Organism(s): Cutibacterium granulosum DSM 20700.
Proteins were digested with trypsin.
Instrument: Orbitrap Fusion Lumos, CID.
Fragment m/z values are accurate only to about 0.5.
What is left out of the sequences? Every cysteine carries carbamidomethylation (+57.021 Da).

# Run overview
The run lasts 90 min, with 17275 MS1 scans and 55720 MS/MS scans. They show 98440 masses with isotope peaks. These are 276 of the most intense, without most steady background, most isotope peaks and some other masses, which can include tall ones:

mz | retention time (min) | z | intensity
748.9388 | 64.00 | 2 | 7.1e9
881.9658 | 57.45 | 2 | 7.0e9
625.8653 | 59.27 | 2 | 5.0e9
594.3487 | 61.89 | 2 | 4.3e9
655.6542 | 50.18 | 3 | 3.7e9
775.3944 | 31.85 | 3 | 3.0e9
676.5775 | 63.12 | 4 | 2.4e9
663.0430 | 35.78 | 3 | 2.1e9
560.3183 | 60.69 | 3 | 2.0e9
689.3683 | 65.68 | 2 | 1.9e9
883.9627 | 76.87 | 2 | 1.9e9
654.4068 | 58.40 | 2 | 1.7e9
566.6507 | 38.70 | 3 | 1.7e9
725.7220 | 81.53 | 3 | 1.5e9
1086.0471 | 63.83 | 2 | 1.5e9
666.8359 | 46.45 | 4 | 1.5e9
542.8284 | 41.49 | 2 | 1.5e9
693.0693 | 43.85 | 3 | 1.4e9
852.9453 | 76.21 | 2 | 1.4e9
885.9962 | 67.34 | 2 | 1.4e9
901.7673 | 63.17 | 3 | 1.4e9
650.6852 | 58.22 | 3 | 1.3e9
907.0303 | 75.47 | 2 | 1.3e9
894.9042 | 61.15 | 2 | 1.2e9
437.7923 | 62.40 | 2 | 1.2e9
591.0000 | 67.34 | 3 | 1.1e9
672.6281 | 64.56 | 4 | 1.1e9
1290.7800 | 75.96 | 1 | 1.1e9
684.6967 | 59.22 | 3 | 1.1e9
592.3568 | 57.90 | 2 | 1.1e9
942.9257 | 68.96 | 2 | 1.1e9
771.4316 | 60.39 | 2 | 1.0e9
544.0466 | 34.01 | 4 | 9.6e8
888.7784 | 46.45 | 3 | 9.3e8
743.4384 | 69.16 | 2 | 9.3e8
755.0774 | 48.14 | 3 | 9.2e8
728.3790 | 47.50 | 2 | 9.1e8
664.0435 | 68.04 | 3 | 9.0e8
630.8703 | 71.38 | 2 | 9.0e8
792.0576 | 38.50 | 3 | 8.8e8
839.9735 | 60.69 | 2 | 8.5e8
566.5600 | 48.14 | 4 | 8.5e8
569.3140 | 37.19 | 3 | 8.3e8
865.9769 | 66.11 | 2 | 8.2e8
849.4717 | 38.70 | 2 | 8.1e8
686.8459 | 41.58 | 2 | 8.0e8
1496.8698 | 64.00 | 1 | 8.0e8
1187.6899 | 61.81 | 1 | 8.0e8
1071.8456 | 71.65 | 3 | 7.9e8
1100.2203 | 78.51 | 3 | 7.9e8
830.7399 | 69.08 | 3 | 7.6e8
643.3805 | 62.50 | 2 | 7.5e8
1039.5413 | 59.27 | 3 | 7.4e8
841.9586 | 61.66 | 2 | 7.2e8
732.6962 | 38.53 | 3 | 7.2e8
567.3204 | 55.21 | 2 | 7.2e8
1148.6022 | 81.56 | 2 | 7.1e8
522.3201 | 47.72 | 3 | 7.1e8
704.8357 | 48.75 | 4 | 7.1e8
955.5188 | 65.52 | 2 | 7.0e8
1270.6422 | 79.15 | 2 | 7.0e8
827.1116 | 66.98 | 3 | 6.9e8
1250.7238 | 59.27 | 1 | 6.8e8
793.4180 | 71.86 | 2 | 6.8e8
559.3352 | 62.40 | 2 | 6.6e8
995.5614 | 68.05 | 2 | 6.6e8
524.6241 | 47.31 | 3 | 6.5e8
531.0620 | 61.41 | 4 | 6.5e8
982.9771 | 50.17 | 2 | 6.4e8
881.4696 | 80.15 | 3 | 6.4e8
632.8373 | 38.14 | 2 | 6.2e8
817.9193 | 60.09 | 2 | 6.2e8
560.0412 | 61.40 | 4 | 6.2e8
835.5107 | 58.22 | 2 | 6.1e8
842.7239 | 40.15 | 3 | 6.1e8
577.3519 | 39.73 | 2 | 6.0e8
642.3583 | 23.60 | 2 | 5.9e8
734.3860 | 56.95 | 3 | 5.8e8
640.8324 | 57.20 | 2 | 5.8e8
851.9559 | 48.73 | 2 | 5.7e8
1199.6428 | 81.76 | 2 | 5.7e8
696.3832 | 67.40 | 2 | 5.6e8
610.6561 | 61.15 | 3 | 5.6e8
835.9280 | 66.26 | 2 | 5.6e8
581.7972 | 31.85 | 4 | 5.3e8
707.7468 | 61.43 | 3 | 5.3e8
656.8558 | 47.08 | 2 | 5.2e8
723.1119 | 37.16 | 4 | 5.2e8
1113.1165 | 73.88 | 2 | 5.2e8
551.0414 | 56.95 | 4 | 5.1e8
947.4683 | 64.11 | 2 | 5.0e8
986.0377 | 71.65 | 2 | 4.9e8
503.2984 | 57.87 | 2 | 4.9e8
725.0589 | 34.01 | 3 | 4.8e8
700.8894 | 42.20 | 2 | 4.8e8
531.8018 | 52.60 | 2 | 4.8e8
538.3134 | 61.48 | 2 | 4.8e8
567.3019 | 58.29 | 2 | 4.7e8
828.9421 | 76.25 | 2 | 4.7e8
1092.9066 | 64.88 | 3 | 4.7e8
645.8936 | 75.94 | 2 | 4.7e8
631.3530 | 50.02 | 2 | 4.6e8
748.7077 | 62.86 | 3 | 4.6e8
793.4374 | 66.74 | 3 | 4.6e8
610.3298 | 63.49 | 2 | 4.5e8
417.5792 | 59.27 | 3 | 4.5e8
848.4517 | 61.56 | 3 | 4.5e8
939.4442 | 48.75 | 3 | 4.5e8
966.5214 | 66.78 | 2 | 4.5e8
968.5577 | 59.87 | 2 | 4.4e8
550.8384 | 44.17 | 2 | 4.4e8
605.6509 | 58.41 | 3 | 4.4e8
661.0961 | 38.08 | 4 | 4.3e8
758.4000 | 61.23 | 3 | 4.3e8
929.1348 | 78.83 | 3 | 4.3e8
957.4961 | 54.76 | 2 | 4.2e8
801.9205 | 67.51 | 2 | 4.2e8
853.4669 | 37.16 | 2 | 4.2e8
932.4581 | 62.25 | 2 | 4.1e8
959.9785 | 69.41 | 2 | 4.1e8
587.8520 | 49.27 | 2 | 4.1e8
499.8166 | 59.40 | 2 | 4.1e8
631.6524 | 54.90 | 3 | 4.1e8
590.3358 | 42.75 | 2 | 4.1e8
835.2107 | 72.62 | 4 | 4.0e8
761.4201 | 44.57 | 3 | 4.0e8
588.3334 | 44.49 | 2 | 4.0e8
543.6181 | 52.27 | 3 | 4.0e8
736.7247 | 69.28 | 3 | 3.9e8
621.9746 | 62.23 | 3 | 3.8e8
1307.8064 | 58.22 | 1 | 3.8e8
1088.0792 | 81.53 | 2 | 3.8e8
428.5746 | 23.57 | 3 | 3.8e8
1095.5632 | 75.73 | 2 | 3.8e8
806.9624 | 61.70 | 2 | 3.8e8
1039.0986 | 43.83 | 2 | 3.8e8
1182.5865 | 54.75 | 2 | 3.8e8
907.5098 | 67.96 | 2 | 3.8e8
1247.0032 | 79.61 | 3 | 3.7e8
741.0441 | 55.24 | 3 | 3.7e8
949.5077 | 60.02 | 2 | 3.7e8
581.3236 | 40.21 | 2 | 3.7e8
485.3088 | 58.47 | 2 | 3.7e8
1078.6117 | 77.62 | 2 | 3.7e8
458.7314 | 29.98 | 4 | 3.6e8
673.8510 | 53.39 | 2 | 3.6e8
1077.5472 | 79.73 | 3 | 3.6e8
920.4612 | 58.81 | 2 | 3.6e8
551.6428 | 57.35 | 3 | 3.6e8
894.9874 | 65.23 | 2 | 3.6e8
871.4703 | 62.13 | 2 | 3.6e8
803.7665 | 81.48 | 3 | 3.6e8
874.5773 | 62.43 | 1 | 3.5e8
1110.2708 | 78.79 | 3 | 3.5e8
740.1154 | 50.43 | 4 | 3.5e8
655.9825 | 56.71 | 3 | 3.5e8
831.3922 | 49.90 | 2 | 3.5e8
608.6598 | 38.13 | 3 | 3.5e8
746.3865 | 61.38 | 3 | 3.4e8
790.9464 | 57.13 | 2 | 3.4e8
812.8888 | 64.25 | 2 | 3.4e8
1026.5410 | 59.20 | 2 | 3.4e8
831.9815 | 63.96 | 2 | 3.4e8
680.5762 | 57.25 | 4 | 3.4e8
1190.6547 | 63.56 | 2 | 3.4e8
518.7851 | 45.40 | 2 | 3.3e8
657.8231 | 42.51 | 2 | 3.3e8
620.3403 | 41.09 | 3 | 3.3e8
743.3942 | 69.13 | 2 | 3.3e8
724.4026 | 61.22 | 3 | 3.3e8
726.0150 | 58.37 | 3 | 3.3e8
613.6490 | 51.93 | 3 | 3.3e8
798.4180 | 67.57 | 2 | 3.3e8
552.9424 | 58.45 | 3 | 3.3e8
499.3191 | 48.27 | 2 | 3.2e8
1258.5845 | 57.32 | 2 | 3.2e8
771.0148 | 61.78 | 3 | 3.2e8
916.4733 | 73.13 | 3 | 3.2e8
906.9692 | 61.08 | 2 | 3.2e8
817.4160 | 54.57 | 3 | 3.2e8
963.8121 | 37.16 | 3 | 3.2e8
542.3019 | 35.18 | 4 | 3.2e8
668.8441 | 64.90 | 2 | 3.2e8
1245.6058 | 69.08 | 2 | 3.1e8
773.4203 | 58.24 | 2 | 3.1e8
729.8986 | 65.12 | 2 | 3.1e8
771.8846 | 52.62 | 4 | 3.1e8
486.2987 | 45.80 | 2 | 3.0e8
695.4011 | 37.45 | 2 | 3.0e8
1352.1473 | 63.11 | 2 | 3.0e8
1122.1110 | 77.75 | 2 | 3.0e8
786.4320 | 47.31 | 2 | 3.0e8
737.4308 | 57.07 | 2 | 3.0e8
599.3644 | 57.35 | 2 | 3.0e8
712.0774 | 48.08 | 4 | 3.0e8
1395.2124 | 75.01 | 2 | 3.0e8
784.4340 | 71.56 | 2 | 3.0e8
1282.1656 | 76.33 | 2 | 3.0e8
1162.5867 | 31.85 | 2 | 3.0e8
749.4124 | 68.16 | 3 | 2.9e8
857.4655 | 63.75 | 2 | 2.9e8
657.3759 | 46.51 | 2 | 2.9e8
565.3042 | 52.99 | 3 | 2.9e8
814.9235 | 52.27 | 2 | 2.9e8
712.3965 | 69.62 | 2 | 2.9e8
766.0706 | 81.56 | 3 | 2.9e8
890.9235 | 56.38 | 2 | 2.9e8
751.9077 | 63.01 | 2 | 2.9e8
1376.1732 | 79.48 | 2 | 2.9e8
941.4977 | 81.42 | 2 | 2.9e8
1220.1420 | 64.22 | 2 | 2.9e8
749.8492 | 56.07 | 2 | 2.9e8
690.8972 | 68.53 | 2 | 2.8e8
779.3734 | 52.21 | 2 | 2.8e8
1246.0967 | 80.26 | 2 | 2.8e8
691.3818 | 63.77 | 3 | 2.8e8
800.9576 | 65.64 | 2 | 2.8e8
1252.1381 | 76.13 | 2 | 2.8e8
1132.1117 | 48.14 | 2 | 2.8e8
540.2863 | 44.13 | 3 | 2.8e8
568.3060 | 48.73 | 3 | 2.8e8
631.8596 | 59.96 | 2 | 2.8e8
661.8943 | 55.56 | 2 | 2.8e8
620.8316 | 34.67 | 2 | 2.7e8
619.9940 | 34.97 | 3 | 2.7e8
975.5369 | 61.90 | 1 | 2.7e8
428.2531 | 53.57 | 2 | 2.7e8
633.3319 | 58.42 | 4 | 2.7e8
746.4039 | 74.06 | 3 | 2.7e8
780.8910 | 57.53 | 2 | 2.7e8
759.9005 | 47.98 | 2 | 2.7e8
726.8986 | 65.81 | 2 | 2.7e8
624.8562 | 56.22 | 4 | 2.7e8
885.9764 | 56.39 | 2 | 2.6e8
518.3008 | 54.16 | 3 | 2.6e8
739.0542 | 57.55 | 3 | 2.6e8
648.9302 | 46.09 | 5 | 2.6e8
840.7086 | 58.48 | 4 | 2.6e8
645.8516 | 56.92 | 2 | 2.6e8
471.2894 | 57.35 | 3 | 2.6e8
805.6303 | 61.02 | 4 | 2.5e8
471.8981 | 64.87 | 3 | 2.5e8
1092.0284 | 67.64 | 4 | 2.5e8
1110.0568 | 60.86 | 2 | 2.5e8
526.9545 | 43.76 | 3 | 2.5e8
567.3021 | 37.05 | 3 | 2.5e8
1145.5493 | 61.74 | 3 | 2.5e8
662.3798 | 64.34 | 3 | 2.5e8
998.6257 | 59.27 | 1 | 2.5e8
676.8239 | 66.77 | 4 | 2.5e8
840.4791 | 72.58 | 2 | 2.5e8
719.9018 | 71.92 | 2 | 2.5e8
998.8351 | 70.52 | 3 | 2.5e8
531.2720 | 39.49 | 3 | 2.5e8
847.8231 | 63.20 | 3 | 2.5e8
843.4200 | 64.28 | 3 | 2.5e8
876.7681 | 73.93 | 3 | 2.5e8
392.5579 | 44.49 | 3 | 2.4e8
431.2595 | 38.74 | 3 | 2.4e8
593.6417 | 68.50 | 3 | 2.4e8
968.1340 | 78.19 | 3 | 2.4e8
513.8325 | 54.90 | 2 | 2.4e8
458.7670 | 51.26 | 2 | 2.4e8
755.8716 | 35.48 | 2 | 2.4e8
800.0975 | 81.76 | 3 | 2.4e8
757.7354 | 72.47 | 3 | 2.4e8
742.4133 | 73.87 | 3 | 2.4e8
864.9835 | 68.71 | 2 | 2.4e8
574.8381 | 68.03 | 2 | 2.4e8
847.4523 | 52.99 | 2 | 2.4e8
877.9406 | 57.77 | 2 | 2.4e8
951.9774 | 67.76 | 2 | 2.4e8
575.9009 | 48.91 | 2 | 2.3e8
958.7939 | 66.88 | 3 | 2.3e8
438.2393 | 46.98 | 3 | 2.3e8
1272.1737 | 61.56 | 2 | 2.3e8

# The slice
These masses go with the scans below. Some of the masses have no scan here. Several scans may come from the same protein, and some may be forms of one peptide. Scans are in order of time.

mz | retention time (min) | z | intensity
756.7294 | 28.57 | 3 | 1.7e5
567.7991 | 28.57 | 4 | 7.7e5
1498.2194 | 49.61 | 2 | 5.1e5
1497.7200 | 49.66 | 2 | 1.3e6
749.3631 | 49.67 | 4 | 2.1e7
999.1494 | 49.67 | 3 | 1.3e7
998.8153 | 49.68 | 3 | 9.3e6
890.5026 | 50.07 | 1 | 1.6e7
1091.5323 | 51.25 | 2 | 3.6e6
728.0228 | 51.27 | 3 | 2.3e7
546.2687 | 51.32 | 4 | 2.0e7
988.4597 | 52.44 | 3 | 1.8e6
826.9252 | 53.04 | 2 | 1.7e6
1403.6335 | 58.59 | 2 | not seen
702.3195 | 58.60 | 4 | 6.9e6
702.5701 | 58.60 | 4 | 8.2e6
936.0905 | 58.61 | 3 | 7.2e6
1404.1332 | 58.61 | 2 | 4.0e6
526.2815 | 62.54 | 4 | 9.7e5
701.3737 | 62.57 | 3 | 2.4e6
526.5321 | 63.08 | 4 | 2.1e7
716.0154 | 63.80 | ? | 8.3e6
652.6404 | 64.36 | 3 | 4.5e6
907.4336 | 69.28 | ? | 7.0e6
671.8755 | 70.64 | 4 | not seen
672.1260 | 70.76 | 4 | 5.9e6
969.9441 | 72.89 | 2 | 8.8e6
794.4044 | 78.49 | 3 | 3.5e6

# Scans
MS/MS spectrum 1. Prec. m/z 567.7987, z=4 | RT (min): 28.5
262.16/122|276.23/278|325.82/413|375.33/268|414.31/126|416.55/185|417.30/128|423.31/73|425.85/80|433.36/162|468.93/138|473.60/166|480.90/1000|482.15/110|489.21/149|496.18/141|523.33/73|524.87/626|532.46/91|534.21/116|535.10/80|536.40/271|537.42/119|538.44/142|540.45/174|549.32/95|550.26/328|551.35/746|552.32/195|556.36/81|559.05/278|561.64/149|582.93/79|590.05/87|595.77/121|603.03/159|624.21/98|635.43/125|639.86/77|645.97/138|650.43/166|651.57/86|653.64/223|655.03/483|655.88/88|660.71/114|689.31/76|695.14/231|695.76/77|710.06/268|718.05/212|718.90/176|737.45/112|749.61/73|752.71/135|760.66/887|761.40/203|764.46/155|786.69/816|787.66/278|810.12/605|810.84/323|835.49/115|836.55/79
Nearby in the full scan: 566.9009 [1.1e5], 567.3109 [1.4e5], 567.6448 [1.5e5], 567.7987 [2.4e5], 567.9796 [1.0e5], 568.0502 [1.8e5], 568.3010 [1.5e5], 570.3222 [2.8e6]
Best match: RLGSHVVTIDDDERGAITGTR
Confidence in the match: high, 99%
Labelled peaks: 276.23 is y2; 325.82 is b6^2+; 375.33 is b7^2+; 414.31 is b4; 425.85 is b8^2+; 480.90 is y9^2+; 523.33 is a5; 538.44 is y10^2+; 551.35 is b5; 552.32 is b5 M+1; 595.77 is y11^2+; 650.43 is b6; 651.57 is b6 M+1; 653.64 is y12^2+; 655.03 is b12^2+; 710.06 is y13^2+; 749.61 is b7; 760.66 is y14^2+; 810.12 is y15^2+

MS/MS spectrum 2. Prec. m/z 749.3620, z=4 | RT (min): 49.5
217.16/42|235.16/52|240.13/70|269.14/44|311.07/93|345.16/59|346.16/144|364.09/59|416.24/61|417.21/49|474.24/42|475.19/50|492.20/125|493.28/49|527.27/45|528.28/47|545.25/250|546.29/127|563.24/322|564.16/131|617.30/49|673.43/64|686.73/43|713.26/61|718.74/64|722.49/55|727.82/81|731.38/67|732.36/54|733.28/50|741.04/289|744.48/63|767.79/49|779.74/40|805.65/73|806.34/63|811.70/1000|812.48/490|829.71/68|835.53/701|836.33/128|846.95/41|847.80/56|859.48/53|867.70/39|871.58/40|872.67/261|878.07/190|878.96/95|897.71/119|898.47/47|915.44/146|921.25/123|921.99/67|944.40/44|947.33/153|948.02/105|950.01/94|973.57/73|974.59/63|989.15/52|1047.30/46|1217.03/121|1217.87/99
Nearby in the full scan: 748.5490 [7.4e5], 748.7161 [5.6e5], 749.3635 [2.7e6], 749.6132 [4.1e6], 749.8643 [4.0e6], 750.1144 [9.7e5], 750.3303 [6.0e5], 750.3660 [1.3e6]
Best match: FSEQAPGNASIVTASHHTWNDAQWIAR
Confidence in the match: high, 99%
Labelled peaks: 217.16 is b2-18; 235.16 is b2; 346.16 is b3-18; 364.09 is b3; 474.24 is b4-18; 475.19 is b4-17; 492.20 is b4; 493.28 is b4 M+1; 527.27 is y4-18; 528.28 is y4-17; 545.25 is y4; 563.24 is b5; 564.16 is b5 M+1; 673.43 is y5; 744.48 is y6; 811.70 is y13^2+ or y22^3+; 835.53 is y23^3+; 846.95 is y14^2+; 859.48 is y7; 878.07 is y24^3+; 897.71 is y15^2+; 947.33 is y16^2+; 950.01 is y26^3+; 973.57 is y8; 1047.30 is y18^2+

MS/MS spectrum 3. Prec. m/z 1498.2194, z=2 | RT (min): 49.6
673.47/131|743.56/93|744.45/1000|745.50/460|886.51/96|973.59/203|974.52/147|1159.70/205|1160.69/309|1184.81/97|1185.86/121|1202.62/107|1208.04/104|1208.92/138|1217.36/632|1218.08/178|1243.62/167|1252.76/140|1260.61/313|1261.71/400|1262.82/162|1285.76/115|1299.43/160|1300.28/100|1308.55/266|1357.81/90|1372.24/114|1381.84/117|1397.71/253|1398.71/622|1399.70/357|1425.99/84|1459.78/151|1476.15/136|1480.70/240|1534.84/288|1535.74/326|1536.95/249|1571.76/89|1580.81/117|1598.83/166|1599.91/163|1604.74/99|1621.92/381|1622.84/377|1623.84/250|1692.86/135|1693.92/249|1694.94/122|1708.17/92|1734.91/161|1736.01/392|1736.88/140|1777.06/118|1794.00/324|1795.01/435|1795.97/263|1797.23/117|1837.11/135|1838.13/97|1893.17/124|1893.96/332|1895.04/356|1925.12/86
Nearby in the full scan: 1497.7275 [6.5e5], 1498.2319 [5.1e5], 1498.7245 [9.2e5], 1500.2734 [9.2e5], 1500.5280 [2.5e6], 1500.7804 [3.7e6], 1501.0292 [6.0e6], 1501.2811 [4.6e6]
Best match: FSEQAPGN(deam)ASIVTASHHTWNDAQWIAR
Confidence in the match: fairly high, 85%
Labelled peaks: 673.47 is y5; 744.45 is y6; 745.50 is y6 M+1; 886.51 is b9-17; 973.59 is y8 or b10-17; 1159.70 is y9; 1184.81 is b12-18; 1202.62 is b12; 1217.36 is y22^2+; 1243.62 is y10-17 or y23-18^2+; 1252.76 is y23^2+; 1260.61 is y10; 1285.76 is b13-18; 1357.81 is b14-17; 1397.71 is y11; 1534.84 is y12; 1535.74 is y12 M+1; 1580.81 is b16-18; 1598.83 is b16; 1599.91 is b16 M+1; 1604.74 is y13-17; 1621.92 is y13; 1622.84 is y13 M+1; 1692.86 is y14; 1736.01 is b17; 1736.88 is b17 M+1; 1794.00 is y15; 1795.01 is y15 M+1; 1837.11 is b18; 1838.13 is b18 M+1; 1893.17 is y16

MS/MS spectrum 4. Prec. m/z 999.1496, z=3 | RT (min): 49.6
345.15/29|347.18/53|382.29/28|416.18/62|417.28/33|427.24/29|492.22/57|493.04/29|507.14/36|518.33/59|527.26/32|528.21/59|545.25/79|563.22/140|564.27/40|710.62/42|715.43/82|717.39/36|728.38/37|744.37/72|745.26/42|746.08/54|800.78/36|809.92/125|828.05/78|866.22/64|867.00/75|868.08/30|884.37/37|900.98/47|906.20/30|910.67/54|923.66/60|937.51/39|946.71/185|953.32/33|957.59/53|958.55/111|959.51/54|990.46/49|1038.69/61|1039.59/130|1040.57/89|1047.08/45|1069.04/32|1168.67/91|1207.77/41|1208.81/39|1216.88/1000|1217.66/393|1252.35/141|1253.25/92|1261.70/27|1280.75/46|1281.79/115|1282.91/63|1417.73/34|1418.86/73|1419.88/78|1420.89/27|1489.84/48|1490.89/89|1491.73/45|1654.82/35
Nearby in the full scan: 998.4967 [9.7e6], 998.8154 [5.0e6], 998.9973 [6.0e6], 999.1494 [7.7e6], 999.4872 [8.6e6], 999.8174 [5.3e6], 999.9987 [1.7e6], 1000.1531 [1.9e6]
Best match: FSEQAPGN(deam)ASIVTASHHTWNDAQWIAR
Confidence in the match: very low, 15%
Lower-ranked matches: FSEQAPGNASIVTASHHTWN(deam)DAQWIAR (very low, 15%); FSEQAPGNASIVTASHHTWNDAQWIAR via the M+1 peak (very low, 5%)
Labelled peaks for the leading candidate: 492.22 is b4; 527.26 is y4-18; 563.22 is b5; 564.27 is b5 M+1; 717.39 is b7; 744.37 is y6; 745.26 is y6 M+1; 946.71 is y16^2+; 990.46 is b10; 1047.08 is y18^2+; 1069.04 is b20^2+; 1168.67 is y21^2+; 1216.88 is y22^2+; 1252.35 is y23^2+

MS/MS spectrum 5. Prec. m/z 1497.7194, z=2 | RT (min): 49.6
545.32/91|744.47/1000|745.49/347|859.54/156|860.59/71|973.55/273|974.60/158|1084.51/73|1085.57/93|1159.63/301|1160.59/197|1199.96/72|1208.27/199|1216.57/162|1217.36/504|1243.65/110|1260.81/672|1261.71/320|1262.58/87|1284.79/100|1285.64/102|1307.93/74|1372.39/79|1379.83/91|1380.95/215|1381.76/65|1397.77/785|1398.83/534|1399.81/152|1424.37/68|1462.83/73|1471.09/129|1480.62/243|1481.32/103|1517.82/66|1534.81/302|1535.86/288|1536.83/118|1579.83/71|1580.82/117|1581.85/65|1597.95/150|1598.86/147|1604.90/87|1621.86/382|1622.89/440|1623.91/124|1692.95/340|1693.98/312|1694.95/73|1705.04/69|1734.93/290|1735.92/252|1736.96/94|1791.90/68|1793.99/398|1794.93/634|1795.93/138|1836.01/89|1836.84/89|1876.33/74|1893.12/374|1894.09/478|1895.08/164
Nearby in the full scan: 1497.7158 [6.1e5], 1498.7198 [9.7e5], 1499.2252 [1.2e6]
The same neutral mass as scan 2, at another charge and at about the same time. Shared peaks include scan 2's y6, y7 and y8.
Best match: FSEQAPGNASIVTASHHTWNDAQWIAR
Confidence in the match: high, 99%
Labelled peaks: 545.32 is b5-18 or y4; 744.47 is y6; 745.49 is y6 M+1; 859.54 is y7; 860.59 is y7 M+1; 973.55 is y8; 974.60 is y8 M+1; 1084.51 is b11-18; 1085.57 is b11-17; 1159.63 is y9; 1160.59 is y9 M+1; 1243.65 is y10-17; 1260.81 is y10; 1261.71 is y10 M+1; 1284.79 is b13-18; 1285.64 is b13-17; 1379.83 is y11-18; 1380.95 is y25^2+; 1397.77 is y11; 1398.83 is y11 M+1; 1424.37 is y26^2+; 1517.82 is y12-17; 1534.81 is y12; 1535.86 is y12 M+1; 1579.83 is b16-18; 1580.82 is b16-17; 1581.85 is b16-17 M+1; 1597.95 is b16; 1598.86 is b16 M+1; 1604.90 is y13-17; 1621.86 is y13; 1622.89 is y13 M+1; 1692.95 is y14; 1693.98 is y14 M+1; 1734.93 is b17; 1735.92 is b17 M+1; 1793.99 is y15; 1836.01 is b18; 1836.84 is b18 M+1; 1893.12 is y16; 1894.09 is y16 M+1

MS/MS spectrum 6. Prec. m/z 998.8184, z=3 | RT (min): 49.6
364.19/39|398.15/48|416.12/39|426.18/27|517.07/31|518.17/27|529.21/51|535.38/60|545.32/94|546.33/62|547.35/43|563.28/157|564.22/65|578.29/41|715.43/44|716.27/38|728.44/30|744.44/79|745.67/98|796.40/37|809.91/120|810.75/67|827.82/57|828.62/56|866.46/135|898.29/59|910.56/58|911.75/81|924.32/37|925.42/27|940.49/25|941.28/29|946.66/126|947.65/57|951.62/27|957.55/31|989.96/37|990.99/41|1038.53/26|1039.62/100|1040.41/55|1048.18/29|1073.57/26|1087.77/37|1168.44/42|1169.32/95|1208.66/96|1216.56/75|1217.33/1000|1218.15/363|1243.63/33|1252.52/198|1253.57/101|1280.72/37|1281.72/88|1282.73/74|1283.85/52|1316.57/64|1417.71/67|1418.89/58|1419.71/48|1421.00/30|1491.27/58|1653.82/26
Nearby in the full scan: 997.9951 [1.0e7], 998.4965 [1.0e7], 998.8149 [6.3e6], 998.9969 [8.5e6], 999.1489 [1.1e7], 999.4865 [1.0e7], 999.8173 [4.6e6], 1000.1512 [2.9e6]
Same neutral mass as scan 2, at another charge and at about the same time. Shared peaks include scan 2's b3, b5, y4 and y6.
Best match: FSEQAPGNASIVTASHHTWNDAQWIAR
Confidence in the match: fairly high, 90%
Labelled peaks: 364.19 is b3; 545.32 is y4; 563.28 is b5; 564.22 is b5 M+1; 744.44 is y6; 946.66 is y16^2+; 1252.52 is y23^2+

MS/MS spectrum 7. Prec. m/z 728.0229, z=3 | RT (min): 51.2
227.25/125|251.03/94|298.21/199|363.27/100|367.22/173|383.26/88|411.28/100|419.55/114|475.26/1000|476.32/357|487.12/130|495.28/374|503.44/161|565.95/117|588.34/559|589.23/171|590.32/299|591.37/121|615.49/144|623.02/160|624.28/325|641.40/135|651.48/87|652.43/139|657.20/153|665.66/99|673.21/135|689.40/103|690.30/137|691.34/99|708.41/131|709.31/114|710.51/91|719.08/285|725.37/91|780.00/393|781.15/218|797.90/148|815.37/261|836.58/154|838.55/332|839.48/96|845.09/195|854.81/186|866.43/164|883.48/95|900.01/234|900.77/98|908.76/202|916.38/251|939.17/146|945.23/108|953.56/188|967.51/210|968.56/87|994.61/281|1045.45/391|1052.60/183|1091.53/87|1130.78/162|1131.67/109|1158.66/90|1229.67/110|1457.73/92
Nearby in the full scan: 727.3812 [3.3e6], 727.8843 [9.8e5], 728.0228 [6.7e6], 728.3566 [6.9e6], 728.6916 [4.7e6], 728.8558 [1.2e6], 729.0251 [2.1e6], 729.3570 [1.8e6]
Best match: SAAHQEPMSIYELHLGGWR
Confidence in the match: high, 99%
Labelled peaks: 363.27 is y6^2+; 367.22 is b4; 475.26 is y4; 476.32 is y4 M+1; 495.28 is b5; 565.95 is y9^2+; 588.34 is y5; 589.23 is y5 M+1; 624.28 is b6; 708.41 is y6-17; 725.37 is y6; 780.00 is y13^2+; 797.90 is b14^2+; 838.55 is y7; 839.48 is y7 M+1; 908.76 is y15^2+; 967.51 is y8; 968.56 is y8 M+1; 1052.60 is b10; 1457.73 is b13

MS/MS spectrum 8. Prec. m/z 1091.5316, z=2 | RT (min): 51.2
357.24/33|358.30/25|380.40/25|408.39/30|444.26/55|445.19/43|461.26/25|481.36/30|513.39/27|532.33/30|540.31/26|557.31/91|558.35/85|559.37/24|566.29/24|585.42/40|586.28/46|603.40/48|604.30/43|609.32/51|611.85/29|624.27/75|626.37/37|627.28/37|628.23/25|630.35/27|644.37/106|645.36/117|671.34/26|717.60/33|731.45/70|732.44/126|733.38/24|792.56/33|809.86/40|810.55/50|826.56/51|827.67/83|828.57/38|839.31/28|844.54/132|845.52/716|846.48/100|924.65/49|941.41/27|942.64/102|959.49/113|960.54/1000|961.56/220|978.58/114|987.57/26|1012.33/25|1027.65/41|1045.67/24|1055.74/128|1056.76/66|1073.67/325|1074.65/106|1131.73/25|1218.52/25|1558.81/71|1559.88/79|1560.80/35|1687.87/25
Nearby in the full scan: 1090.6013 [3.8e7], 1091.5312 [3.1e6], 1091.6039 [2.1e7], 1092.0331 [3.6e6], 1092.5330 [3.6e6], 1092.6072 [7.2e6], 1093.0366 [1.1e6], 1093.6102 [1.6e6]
Best match: SAAHQEPMSIYELHLGGWR
Confidence in the match: fairly high, 90%
Labelled peaks: 624.27 is b6; 731.45 is y12^2+; 844.54 is y14^2+; 845.52 is b15-18^2+; 1558.81 is y13; 1559.88 is y13 M+1; 1687.87 is y14

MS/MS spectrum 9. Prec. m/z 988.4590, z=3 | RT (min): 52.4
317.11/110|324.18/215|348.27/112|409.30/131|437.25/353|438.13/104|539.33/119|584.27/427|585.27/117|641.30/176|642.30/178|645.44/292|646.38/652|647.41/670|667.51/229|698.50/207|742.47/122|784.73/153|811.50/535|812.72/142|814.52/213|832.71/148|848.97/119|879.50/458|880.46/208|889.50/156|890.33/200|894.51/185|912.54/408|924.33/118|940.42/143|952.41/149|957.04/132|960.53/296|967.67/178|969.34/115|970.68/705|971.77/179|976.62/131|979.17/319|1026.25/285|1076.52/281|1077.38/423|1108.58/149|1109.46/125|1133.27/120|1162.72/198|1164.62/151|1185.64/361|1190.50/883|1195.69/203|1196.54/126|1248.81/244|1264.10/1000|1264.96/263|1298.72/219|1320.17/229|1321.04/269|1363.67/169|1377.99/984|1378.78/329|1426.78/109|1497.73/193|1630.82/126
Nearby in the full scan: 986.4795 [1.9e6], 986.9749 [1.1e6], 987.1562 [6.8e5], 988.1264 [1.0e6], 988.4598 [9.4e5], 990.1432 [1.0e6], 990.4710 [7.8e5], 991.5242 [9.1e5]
Best match: AHDLFGGLTGTDLQGFHSGGDTECWKR via the M+1 peak
Confidence in the match: high, 99%
Labelled peaks: 324.18 is b3; 409.30 is a4; 437.25 is b4; 438.13 is b4 M+1; 584.27 is b5; 585.27 is b5 M+1; 641.30 is b6; 698.50 is b7; 742.47 is b15^2+; 811.50 is b8; 879.50 is y6; 880.46 is y6 M+1; 889.50 is y15^2+; 894.51 is b9-18; 912.54 is b9; 1026.25 is y18^2+; 1076.52 is y19^2+; 1108.58 is y9; 1109.46 is y9 M+1; 1133.27 is y20^2+; 1185.64 is b12; 1190.50 is y22^2+; 1195.69 is y10; 1196.54 is y10 M+1; 1298.72 is b13; 1320.17 is y24^2+; 1377.99 is y25^2+; 1426.78 is b14; 1630.82 is b16

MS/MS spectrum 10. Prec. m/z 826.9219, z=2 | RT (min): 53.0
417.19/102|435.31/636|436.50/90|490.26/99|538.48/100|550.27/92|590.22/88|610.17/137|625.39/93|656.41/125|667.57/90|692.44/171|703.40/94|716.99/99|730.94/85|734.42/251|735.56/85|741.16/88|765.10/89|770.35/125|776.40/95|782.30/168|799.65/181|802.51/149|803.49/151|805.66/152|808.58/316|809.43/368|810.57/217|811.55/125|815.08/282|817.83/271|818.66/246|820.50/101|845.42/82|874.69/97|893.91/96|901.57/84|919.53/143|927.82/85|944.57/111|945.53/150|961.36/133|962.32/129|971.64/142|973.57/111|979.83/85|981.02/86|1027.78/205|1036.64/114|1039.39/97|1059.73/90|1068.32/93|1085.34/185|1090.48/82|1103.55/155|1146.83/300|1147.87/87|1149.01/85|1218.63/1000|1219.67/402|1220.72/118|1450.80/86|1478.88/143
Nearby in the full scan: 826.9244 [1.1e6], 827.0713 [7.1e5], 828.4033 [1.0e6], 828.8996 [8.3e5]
Best match: YGGRENLEAIDFLR
Confidence in the match: high, 99%
Labelled peaks: 417.19 is b4-17; 435.31 is y3; 436.50 is y3 M+1; 550.27 is y4; 716.99 is y12^2+; 734.42 is y6; 735.56 is y6 M+1; 817.83 is precursor-18^2+; 919.53 is b8; 1090.48 is y9; 1103.55 is b10; 1218.63 is b11; 1219.67 is y10; 1220.72 is y10 M+1; 1450.80 is a13; 1478.88 is b13

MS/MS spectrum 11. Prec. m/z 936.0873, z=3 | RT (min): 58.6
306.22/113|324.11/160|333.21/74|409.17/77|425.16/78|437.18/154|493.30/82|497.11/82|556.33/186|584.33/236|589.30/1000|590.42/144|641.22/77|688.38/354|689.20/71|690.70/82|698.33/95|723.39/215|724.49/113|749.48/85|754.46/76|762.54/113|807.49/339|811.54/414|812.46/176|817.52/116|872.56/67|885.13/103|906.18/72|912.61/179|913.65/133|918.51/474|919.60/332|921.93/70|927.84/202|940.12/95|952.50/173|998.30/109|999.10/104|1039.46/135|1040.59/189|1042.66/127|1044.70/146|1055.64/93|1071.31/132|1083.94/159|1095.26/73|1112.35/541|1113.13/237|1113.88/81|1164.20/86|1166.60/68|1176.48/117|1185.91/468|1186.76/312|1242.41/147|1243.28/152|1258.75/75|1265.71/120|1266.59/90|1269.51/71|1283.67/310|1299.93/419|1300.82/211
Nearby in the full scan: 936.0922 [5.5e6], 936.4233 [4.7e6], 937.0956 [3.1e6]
Best match: AHDLFGGLTGTDLQGFHSGGDTECWK
Confidence in the match: high, 99%
Labelled peaks: 306.22 is b3-18; 324.11 is b3; 333.21 is y2; 437.18 is b4; 493.30 is y3; 556.33 is a5; 584.33 is b5; 698.33 is b7; 723.39 is y5; 724.49 is y5 M+1; 811.54 is b8 or y14^2+; 912.61 is b9; 913.65 is b9 M+1; 952.50 is y8; 1039.46 is y9; 1042.66 is b21^2+ or a11; 1083.94 is y20^2+ or b22-18^2+; 1112.35 is y21^2+; 1176.48 is y10; 1185.91 is y22^2+; 1242.41 is y23^2+; 1299.93 is y24^2+

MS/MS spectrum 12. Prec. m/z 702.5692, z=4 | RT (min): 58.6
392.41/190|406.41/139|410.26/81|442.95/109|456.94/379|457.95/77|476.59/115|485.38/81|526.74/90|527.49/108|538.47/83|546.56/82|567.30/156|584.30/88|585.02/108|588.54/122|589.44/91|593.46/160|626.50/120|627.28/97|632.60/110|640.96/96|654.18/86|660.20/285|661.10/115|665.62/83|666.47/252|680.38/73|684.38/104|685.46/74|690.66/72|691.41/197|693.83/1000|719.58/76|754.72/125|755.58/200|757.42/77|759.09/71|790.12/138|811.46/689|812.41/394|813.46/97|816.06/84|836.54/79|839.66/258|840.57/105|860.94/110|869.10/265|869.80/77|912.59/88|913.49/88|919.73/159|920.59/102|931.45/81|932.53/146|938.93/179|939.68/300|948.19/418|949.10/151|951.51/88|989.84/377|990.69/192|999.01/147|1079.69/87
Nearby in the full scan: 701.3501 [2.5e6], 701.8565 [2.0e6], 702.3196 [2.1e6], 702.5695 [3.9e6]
Best match: AHDLFGGLTGTDLQGFHSGGDTECWK via the M+1 peak
Confidence in the match: medium, 80%
Lower-ranked matches: AHDLFGGLTGTDLQ(deam)GFHSGGDTECWK (very low, 10%)
Labelled peaks for the leading candidate: 406.41 is b8^2+; 456.94 is b9^2+; 485.38 is b10^2+; 584.30 is b5; 593.46 is b12^2+; 680.38 is b7-18; 690.66 is y12^2+; 754.72 is y13^2+; 811.46 is b8 or y14^2+; 816.06 is b16^2+; 869.10 is y15^2+; 912.59 is b9 or y25^3+; 948.19 is y17^2+; 951.51 is b10-18

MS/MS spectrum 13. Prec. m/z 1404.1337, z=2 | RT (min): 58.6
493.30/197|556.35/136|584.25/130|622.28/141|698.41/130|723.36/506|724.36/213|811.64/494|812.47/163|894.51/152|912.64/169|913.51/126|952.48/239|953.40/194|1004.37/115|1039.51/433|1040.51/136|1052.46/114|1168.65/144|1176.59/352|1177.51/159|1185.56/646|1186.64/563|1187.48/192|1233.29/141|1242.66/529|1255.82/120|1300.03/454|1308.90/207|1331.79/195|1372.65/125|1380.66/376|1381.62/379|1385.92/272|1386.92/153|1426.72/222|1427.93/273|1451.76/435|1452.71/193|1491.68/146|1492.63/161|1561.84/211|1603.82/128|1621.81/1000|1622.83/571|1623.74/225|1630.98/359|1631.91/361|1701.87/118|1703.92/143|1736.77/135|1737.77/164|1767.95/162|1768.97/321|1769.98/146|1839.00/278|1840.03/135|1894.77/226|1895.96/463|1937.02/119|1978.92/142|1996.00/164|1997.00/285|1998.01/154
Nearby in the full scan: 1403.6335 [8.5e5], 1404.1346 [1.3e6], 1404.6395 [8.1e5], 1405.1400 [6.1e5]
Best match: AHDLFGGLTGTDLQGFHSGGDTECWK via the M+1 peak
Confidence in the match: fairly high, 90%
Lower-ranked matches: AHDLFGGLTGTDLQ(deam)GFHSGGDTECWK (very low, 10%)
Labelled peaks for the leading candidate: 493.30 is y3; 556.35 is a5; 584.25 is b5; 622.28 is y4; 698.41 is b7; 723.36 is y5; 724.36 is y5 M+1; 811.64 is y14^2+ or b8; 894.51 is b9-18; 912.64 is b9; 913.51 is b9 M+1; 952.48 is y8; 1039.51 is y9; 1040.51 is y9 M+1; 1168.65 is b12-17; 1176.59 is y10; 1177.51 is y10 M+1; 1185.56 is b12; 1186.64 is b12 M+1; 1233.29 is y23-18^2+; 1300.03 is y24^2+; 1380.66 is y12; 1381.62 is y12 M+1; 1426.72 is b14; 1491.68 is y13-17; 1492.63 is y13-17 M+1; 1603.82 is y14-18; 1621.81 is y14; 1622.83 is y14 M+1; 1630.98 is b16; 1631.91 is b16 M+1; 1736.77 is y15; 1737.77 is y15 M+1; 1767.95 is b17; 1894.77 is y17; 1978.92 is y18-17; 1996.00 is y18

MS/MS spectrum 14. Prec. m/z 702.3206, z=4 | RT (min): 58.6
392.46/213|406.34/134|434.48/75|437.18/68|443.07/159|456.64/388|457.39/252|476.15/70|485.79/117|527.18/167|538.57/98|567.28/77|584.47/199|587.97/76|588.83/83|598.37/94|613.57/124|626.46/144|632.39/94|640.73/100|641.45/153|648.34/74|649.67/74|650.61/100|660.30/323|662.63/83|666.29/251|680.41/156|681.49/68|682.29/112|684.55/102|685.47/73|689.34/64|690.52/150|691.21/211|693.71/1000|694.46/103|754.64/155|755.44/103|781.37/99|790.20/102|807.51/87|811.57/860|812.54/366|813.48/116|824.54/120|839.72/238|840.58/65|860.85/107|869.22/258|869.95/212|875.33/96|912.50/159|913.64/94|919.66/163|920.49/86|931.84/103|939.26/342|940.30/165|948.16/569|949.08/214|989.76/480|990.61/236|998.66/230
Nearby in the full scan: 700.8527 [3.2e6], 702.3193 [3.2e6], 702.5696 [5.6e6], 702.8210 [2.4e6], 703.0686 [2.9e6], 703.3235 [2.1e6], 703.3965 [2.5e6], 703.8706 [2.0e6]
Same neutral mass as scan 11, at another charge and at about the same time. The peaks in common include scan 11's b4, b5 and b9.
Best match: AHDLFGGLTGTDLQGFHSGGDTECWK
Confidence in the match: fairly high, 90%
Labelled peaks: 406.34 is b8^2+; 437.18 is b4; 584.47 is b5; 641.45 is b6; 680.41 is b7-18; 681.49 is b7-18 M+1; 811.57 is b8 or y14^2+; 869.22 is y15^2+; 912.50 is b9; 913.64 is b9 M+1; 948.16 is y17^2+; 998.66 is y18^2+

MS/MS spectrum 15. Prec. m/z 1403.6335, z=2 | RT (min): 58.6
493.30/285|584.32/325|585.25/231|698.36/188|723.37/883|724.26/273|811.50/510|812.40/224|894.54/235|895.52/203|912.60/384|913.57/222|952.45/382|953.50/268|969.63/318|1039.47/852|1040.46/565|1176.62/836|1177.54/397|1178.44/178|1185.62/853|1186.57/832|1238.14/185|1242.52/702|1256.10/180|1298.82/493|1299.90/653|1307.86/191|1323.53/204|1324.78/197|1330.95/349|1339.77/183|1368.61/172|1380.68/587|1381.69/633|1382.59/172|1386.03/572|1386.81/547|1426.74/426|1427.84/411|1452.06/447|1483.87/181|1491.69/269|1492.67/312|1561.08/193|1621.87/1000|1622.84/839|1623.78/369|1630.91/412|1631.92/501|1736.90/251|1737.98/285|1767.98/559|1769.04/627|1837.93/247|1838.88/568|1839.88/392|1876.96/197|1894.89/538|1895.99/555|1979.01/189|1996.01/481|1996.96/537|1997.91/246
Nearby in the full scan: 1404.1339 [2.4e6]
The same neutral mass as scan 11, at another charge and at about the same time. The peaks in common include that scan's b9, y3, y5, y8, y9, y10, y23^2+ and y24^2+.
Best match: AHDLFGGLTGTDLQGFHSGGDTECWK
Confidence in the match: high, 99%
Labelled peaks: 493.30 is y3; 584.32 is b5; 698.36 is b7; 723.37 is y5; 724.26 is y5 M+1; 811.50 is b8; 812.40 is b8 M+1; 894.54 is b9-18; 912.60 is b9; 913.57 is b9 M+1; 952.45 is y8; 953.50 is y8 M+1; 969.63 is b10; 1039.47 is y9; 1040.46 is y9 M+1; 1176.62 is y10; 1177.54 is y10 M+1; 1185.62 is b12; 1242.52 is y23^2+; 1298.82 is b13; 1299.90 is y24^2+; 1323.53 is y11; 1368.61 is y25^2+; 1380.68 is y12; 1381.69 is y12 M+1; 1426.74 is b14; 1427.84 is b14 M+1; 1483.87 is b15; 1491.69 is y13-17; 1492.67 is y13-17 M+1; 1621.87 is y14; 1622.84 is y14 M+1; 1630.91 is b16; 1631.92 is b16 M+1; 1736.90 is y15; 1737.98 is y15 M+1; 1767.98 is b17; 1769.04 is b17 M+1; 1837.93 is y16; 1876.96 is y17-18; 1894.89 is y17; 1895.99 is y17 M+1; 1979.01 is y18-17; 1996.01 is y18; 1996.96 is y18 M+1

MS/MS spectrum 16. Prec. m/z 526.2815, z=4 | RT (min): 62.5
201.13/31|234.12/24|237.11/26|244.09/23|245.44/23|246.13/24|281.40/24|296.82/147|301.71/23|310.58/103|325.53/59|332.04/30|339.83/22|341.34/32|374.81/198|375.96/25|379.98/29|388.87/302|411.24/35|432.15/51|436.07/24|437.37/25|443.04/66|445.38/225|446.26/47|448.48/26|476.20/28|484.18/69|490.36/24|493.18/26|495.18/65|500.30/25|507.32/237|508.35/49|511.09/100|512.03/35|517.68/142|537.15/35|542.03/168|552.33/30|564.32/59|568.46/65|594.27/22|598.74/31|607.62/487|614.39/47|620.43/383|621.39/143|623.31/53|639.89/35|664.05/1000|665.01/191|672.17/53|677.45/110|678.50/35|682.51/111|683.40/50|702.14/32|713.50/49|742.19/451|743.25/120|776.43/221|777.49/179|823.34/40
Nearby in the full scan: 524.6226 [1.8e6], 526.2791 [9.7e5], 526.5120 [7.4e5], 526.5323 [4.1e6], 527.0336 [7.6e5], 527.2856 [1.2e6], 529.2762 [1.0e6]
Best match: LHQAGIGVIMDWVPGHFPK
Confidence in the match: high, 99%
Labelled peaks: 388.87 is b8^2+; 445.38 is b9^2+; 507.32 is b5; 508.35 is b5 M+1; 511.09 is b10^2+; 542.03 is y9^2+; 607.62 is y10^2+; 620.43 is b6; 621.39 is b6 M+1; 664.05 is y11^2+; 677.45 is b7; 678.50 is b7 M+1; 682.51 is y6; 683.40 is y6 M+1; 713.50 is y12^2+; 742.19 is y13^2+; 776.43 is b8

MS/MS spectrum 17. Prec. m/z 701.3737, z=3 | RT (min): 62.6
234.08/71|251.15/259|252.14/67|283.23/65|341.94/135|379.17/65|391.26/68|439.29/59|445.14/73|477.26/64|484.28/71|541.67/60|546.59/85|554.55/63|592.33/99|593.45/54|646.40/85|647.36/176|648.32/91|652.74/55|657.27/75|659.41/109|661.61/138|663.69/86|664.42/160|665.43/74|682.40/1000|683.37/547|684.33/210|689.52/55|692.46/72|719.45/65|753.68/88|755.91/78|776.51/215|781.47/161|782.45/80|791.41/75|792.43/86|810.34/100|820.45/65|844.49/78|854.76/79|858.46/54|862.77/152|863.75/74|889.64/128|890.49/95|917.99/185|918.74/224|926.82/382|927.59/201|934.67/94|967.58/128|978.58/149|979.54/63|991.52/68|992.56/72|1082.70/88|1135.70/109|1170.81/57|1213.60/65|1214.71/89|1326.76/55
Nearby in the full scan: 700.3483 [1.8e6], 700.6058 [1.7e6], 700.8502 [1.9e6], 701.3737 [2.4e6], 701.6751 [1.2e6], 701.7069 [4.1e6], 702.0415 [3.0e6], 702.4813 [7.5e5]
Best match: LHQAGIGVIMDWVPGHFPK
Confidence in the match: high, 99%
Labelled peaks: 251.15 is b2; 341.94 is y6^2+; 379.17 is b3; 391.26 is y3; 484.28 is y8^2+; 659.41 is b7-18; 661.61 is b12^2+; 663.69 is y18^3+ or y11^2+; 682.40 is y6; 683.37 is y6 M+1; 776.51 is b8; 781.47 is y7; 782.45 is y7 M+1; 862.77 is y16^2+; 889.64 is b9; 926.82 is y17^2+; 967.58 is y8; 978.58 is b18^2+; 1082.70 is y9; 1135.70 is b11; 1213.60 is y10; 1326.76 is y11

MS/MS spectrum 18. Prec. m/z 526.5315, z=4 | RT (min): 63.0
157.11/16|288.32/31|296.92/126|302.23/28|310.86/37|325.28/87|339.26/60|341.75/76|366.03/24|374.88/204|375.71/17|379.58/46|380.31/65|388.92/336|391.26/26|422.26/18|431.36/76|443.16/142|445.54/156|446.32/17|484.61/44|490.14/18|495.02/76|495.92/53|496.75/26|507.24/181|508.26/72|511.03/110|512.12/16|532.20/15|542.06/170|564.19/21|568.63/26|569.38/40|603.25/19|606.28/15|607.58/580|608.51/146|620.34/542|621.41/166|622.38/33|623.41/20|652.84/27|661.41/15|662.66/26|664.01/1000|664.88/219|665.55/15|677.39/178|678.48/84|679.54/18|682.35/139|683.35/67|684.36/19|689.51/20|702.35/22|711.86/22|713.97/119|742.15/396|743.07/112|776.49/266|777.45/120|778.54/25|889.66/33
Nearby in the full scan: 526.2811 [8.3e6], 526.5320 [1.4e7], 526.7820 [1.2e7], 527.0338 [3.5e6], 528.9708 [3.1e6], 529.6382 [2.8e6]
Best match: LHQAGIGVIMDWVPGHFPK via the M+1 peak
Confidence in the match: high, 99%
Labelled peaks: 310.86 is b6^2+; 339.26 is b7^2+; 341.75 is y6^2+; 388.92 is b8^2+; 391.26 is y3; 443.16 is y11^3+; 445.54 is b9^2+; 507.24 is b5; 508.26 is b5 M+1; 511.03 is b10^2+; 542.06 is y9^2+; 607.58 is y10^2+; 620.34 is b6; 621.41 is b6 M+1; 664.01 is y11^2+; 677.39 is b7; 678.48 is b7 M+1; 682.35 is y6; 683.35 is y6 M+1; 742.15 is y13^2+; 776.49 is b8; 777.45 is b8 M+1; 889.66 is b9

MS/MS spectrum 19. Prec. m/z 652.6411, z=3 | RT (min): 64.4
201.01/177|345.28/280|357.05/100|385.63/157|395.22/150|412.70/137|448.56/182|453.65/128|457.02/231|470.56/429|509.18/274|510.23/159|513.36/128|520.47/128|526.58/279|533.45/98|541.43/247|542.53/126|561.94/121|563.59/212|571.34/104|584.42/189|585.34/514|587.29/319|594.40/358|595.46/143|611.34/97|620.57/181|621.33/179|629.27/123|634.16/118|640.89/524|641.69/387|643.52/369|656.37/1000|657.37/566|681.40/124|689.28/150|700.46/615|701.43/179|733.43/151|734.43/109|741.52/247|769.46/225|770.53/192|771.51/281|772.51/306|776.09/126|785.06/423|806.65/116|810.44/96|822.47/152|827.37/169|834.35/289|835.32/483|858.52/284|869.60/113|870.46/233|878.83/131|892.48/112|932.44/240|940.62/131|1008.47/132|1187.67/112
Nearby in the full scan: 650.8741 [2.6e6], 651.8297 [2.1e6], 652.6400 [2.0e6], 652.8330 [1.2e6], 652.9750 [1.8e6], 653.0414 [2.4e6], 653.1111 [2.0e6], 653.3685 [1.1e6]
Best match: QGEHLDWGTYIFNYGR
Confidence in the match: fairly high, 90%
Labelled peaks: 395.22 is y3; 509.18 is y4; 585.34 is b10-18^2+ or y14-18^3+; 594.40 is b10^2+; 656.37 is y5; 657.37 is y5 M+1; 769.46 is y6; 772.51 is b13-18^2+; 932.44 is y7; 1187.67 is b10

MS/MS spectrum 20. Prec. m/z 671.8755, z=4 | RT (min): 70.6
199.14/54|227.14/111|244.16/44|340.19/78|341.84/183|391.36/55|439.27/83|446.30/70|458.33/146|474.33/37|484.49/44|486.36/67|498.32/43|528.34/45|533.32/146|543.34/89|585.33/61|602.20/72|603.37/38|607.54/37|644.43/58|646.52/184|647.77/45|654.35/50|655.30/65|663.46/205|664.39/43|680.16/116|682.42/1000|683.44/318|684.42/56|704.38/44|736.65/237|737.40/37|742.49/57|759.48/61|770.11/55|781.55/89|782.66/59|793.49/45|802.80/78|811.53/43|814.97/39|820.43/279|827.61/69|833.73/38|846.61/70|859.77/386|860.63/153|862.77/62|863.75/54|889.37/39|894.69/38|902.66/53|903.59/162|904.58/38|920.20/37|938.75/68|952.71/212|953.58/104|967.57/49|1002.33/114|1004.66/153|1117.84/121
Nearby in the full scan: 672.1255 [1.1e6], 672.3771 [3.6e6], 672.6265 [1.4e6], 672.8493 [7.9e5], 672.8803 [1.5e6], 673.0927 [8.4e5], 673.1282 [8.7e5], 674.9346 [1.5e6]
Compared with scan 17, the neutral mass is about 582.37 Da heavier. Shared peaks include that scan's y6, y6^2+, y7 and y8. Shifted by that mass, divided by the ion's charge: scan 17's b12^2+ to 952.71 (b17^2+ here).
Best match: LLIDKLHQAGIGVIMDWVPGHFPK
Confidence in the match: high, 99%
Labelled peaks: 199.14 is a2; 227.14 is b2; 244.16 is y2; 340.19 is b3; 341.84 is y6^2+; 528.34 is y4; 585.33 is y5; 680.16 is b13^2+; 682.42 is y6; 683.44 is y6 M+1; 736.65 is b14^2+; 781.55 is y7; 820.43 is y22^3+; 859.77 is b16^2+; 952.71 is b17^2+; 967.57 is y8; 1002.33 is b18^2+; 1004.66 is a9

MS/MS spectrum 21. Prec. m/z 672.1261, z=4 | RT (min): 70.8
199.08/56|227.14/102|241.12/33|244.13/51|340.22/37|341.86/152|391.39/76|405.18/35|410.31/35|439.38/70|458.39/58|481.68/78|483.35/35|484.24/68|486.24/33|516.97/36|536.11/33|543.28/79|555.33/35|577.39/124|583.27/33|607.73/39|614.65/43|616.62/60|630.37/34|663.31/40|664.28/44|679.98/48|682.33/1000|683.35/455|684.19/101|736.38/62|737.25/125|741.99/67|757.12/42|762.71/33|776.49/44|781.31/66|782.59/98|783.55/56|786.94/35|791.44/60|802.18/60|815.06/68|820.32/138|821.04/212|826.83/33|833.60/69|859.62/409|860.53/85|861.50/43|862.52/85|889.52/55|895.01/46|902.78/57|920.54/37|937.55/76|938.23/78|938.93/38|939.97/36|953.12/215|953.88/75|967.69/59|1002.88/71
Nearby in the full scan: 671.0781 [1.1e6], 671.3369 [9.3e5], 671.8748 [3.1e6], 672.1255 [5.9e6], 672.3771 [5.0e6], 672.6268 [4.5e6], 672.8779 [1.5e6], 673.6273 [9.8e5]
Best match: LLIDKLHQAGIGVIMDWVPGHFPK via the M+1 peak
Confidence in the match: high, 99%
Labelled peaks: 227.14 is b2 or y2-17; 244.13 is y2; 340.22 is b3; 341.86 is y6^2+; 583.27 is b5; 679.98 is b13^2+; 682.33 is y6; 683.35 is y6 M+1; 741.99 is y13^2+; 781.31 is y7; 782.59 is y21^3+; 802.18 is b15^2+; 820.32 is y22^3+; 833.60 is b7; 859.62 is b16^2+; 862.52 is y16^2+

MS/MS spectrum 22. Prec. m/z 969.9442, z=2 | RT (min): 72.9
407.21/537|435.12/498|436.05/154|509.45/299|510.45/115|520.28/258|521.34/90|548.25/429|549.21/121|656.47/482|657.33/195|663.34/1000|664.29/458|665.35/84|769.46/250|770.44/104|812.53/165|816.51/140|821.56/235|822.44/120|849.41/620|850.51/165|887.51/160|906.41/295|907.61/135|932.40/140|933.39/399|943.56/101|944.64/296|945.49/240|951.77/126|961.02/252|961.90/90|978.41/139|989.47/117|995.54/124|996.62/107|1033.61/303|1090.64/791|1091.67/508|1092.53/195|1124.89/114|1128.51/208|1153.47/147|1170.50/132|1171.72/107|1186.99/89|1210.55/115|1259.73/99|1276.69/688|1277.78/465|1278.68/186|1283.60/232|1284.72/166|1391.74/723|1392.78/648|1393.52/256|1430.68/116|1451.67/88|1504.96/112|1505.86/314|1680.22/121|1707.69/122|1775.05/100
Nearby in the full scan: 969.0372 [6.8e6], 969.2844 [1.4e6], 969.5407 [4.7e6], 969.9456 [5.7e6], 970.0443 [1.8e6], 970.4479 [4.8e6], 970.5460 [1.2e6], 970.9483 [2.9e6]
Against scan 19, the neutral mass is about 17.03 Da lighter. The peaks in common include scan 19's y4, y5, y6 and y7. Shifted by that mass: that scan's b10 to 1170.50.
Best match: (pyro)-QGEHLDWGTYIFNYGR
Confidence in the match: high, 99%
Labelled peaks: 407.21 is a4; 435.12 is b4; 436.05 is b4 M+1; 509.45 is y4; 510.45 is y4 M+1; 520.28 is a5; 548.25 is b5; 549.21 is b5 M+1; 656.47 is y5; 657.33 is y5 M+1; 663.34 is b6; 664.29 is b6 M+1; 769.46 is y6; 770.44 is y6 M+1; 821.56 is y13^2+ or a7; 849.41 is b7; 850.51 is b7 M+1; 906.41 is b8; 932.40 is y7; 961.02 is precursor-18^2+; 989.47 is b9-18; 1033.61 is y8; 1090.64 is y9; 1091.67 is y9 M+1; 1153.47 is b10-17; 1170.50 is b10; 1276.69 is y10; 1277.78 is y10 M+1; 1283.60 is b11; 1284.72 is b11 M+1; 1391.74 is y11; 1392.78 is y11 M+1; 1430.68 is b12; 1707.69 is b14

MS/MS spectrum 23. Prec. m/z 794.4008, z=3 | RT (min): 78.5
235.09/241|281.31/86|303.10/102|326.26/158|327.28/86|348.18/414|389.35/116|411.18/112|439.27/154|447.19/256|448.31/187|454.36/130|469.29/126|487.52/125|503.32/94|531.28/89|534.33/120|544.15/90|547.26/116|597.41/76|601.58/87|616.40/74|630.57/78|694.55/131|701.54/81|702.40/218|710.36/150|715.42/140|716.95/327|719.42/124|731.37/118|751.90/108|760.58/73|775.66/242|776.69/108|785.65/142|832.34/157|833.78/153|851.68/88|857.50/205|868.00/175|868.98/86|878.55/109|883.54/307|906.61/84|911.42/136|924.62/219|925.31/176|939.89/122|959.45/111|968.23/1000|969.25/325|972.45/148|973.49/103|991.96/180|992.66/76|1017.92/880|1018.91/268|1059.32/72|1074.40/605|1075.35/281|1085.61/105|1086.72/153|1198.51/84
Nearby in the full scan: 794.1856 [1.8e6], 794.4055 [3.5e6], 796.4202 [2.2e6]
Best match: SFLVSNALYWIDEFHVDGLR
Confidence in the match: fairly high, 90%
Labelled peaks: 235.09 is b2; 348.18 is b3; 447.19 is b4; 534.33 is b5; 702.40 is b7-17; 719.42 is b7; 775.66 is y12^2+; 832.34 is b8 or y13^2+; 924.62 is y15^2+; 968.23 is y16^2+; 972.45 is y8; 973.49 is y8 M+1; 1017.92 is y17^2+; 1074.40 is y18^2+

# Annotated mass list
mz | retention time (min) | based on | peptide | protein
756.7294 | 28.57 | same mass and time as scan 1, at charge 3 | RLGSHVVTIDDDERGAITGTR | glgB
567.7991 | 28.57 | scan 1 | RLGSHVVTIDDDERGAITGTR | glgB
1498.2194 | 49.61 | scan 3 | FSEQAPGN(deam)ASIVTASHHTWNDAQWIAR | glgB
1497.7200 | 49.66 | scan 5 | FSEQAPGNASIVTASHHTWNDAQWIAR | glgB
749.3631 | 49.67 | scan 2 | FSEQAPGNASIVTASHHTWNDAQWIAR | glgB
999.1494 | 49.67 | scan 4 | FSEQAPGN(deam)ASIVTASHHTWNDAQWIAR (only a guess) | glgB, if the peptide is right
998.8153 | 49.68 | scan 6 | FSEQAPGNASIVTASHHTWNDAQWIAR | glgB
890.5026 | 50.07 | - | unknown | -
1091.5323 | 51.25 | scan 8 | SAAHQEPMSIYELHLGGWR | glgB
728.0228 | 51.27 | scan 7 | SAAHQEPMSIYELHLGGWR | glgB
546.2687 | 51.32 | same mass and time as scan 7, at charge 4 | SAAHQEPMSIYELHLGGWR | glgB
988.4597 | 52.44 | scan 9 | AHDLFGGLTGTDLQGFHSGGDTECWKR via the M+1 peak | glgB
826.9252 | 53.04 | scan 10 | YGGRENLEAIDFLR | glgB
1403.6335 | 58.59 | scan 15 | AHDLFGGLTGTDLQGFHSGGDTECWK | glgB
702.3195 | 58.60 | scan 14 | AHDLFGGLTGTDLQGFHSGGDTECWK | glgB
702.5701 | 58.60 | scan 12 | AHDLFGGLTGTDLQGFHSGGDTECWK via the M+1 peak (uncertain) | glgB
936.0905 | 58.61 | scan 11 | AHDLFGGLTGTDLQGFHSGGDTECWK | glgB
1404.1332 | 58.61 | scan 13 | AHDLFGGLTGTDLQGFHSGGDTECWK via the M+1 peak | glgB
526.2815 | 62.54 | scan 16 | LHQAGIGVIMDWVPGHFPK | glgB
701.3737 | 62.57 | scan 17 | LHQAGIGVIMDWVPGHFPK | glgB
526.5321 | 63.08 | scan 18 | LHQAGIGVIMDWVPGHFPK via the M+1 peak | glgB
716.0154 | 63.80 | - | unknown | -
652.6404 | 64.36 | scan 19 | QGEHLDWGTYIFNYGR | glgB
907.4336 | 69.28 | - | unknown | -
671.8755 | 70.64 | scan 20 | LLIDKLHQAGIGVIMDWVPGHFPK | glgB
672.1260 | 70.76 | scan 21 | LLIDKLHQAGIGVIMDWVPGHFPK via the M+1 peak | glgB
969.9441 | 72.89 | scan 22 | (pyro)-QGEHLDWGTYIFNYGR | glgB
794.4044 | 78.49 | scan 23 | SFLVSNALYWIDEFHVDGLR | glgB

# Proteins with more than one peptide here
- Scans 1, 2, 3, 5, 6, 7, 8, 9, 10, 11, 12, 13, 14, 15, 16, 17, 18, 19, 20, 21, 22 and 23: 10 peptides of 1,4-alpha-glucan branching enzyme GlgB (glgB, A0A9X5LV47). These scans cover residues 2-48, 116-142, 146-164, 224-247, 268-283, 288-307 and 331-344 of its 637 residues. Scan 4 may belong here too.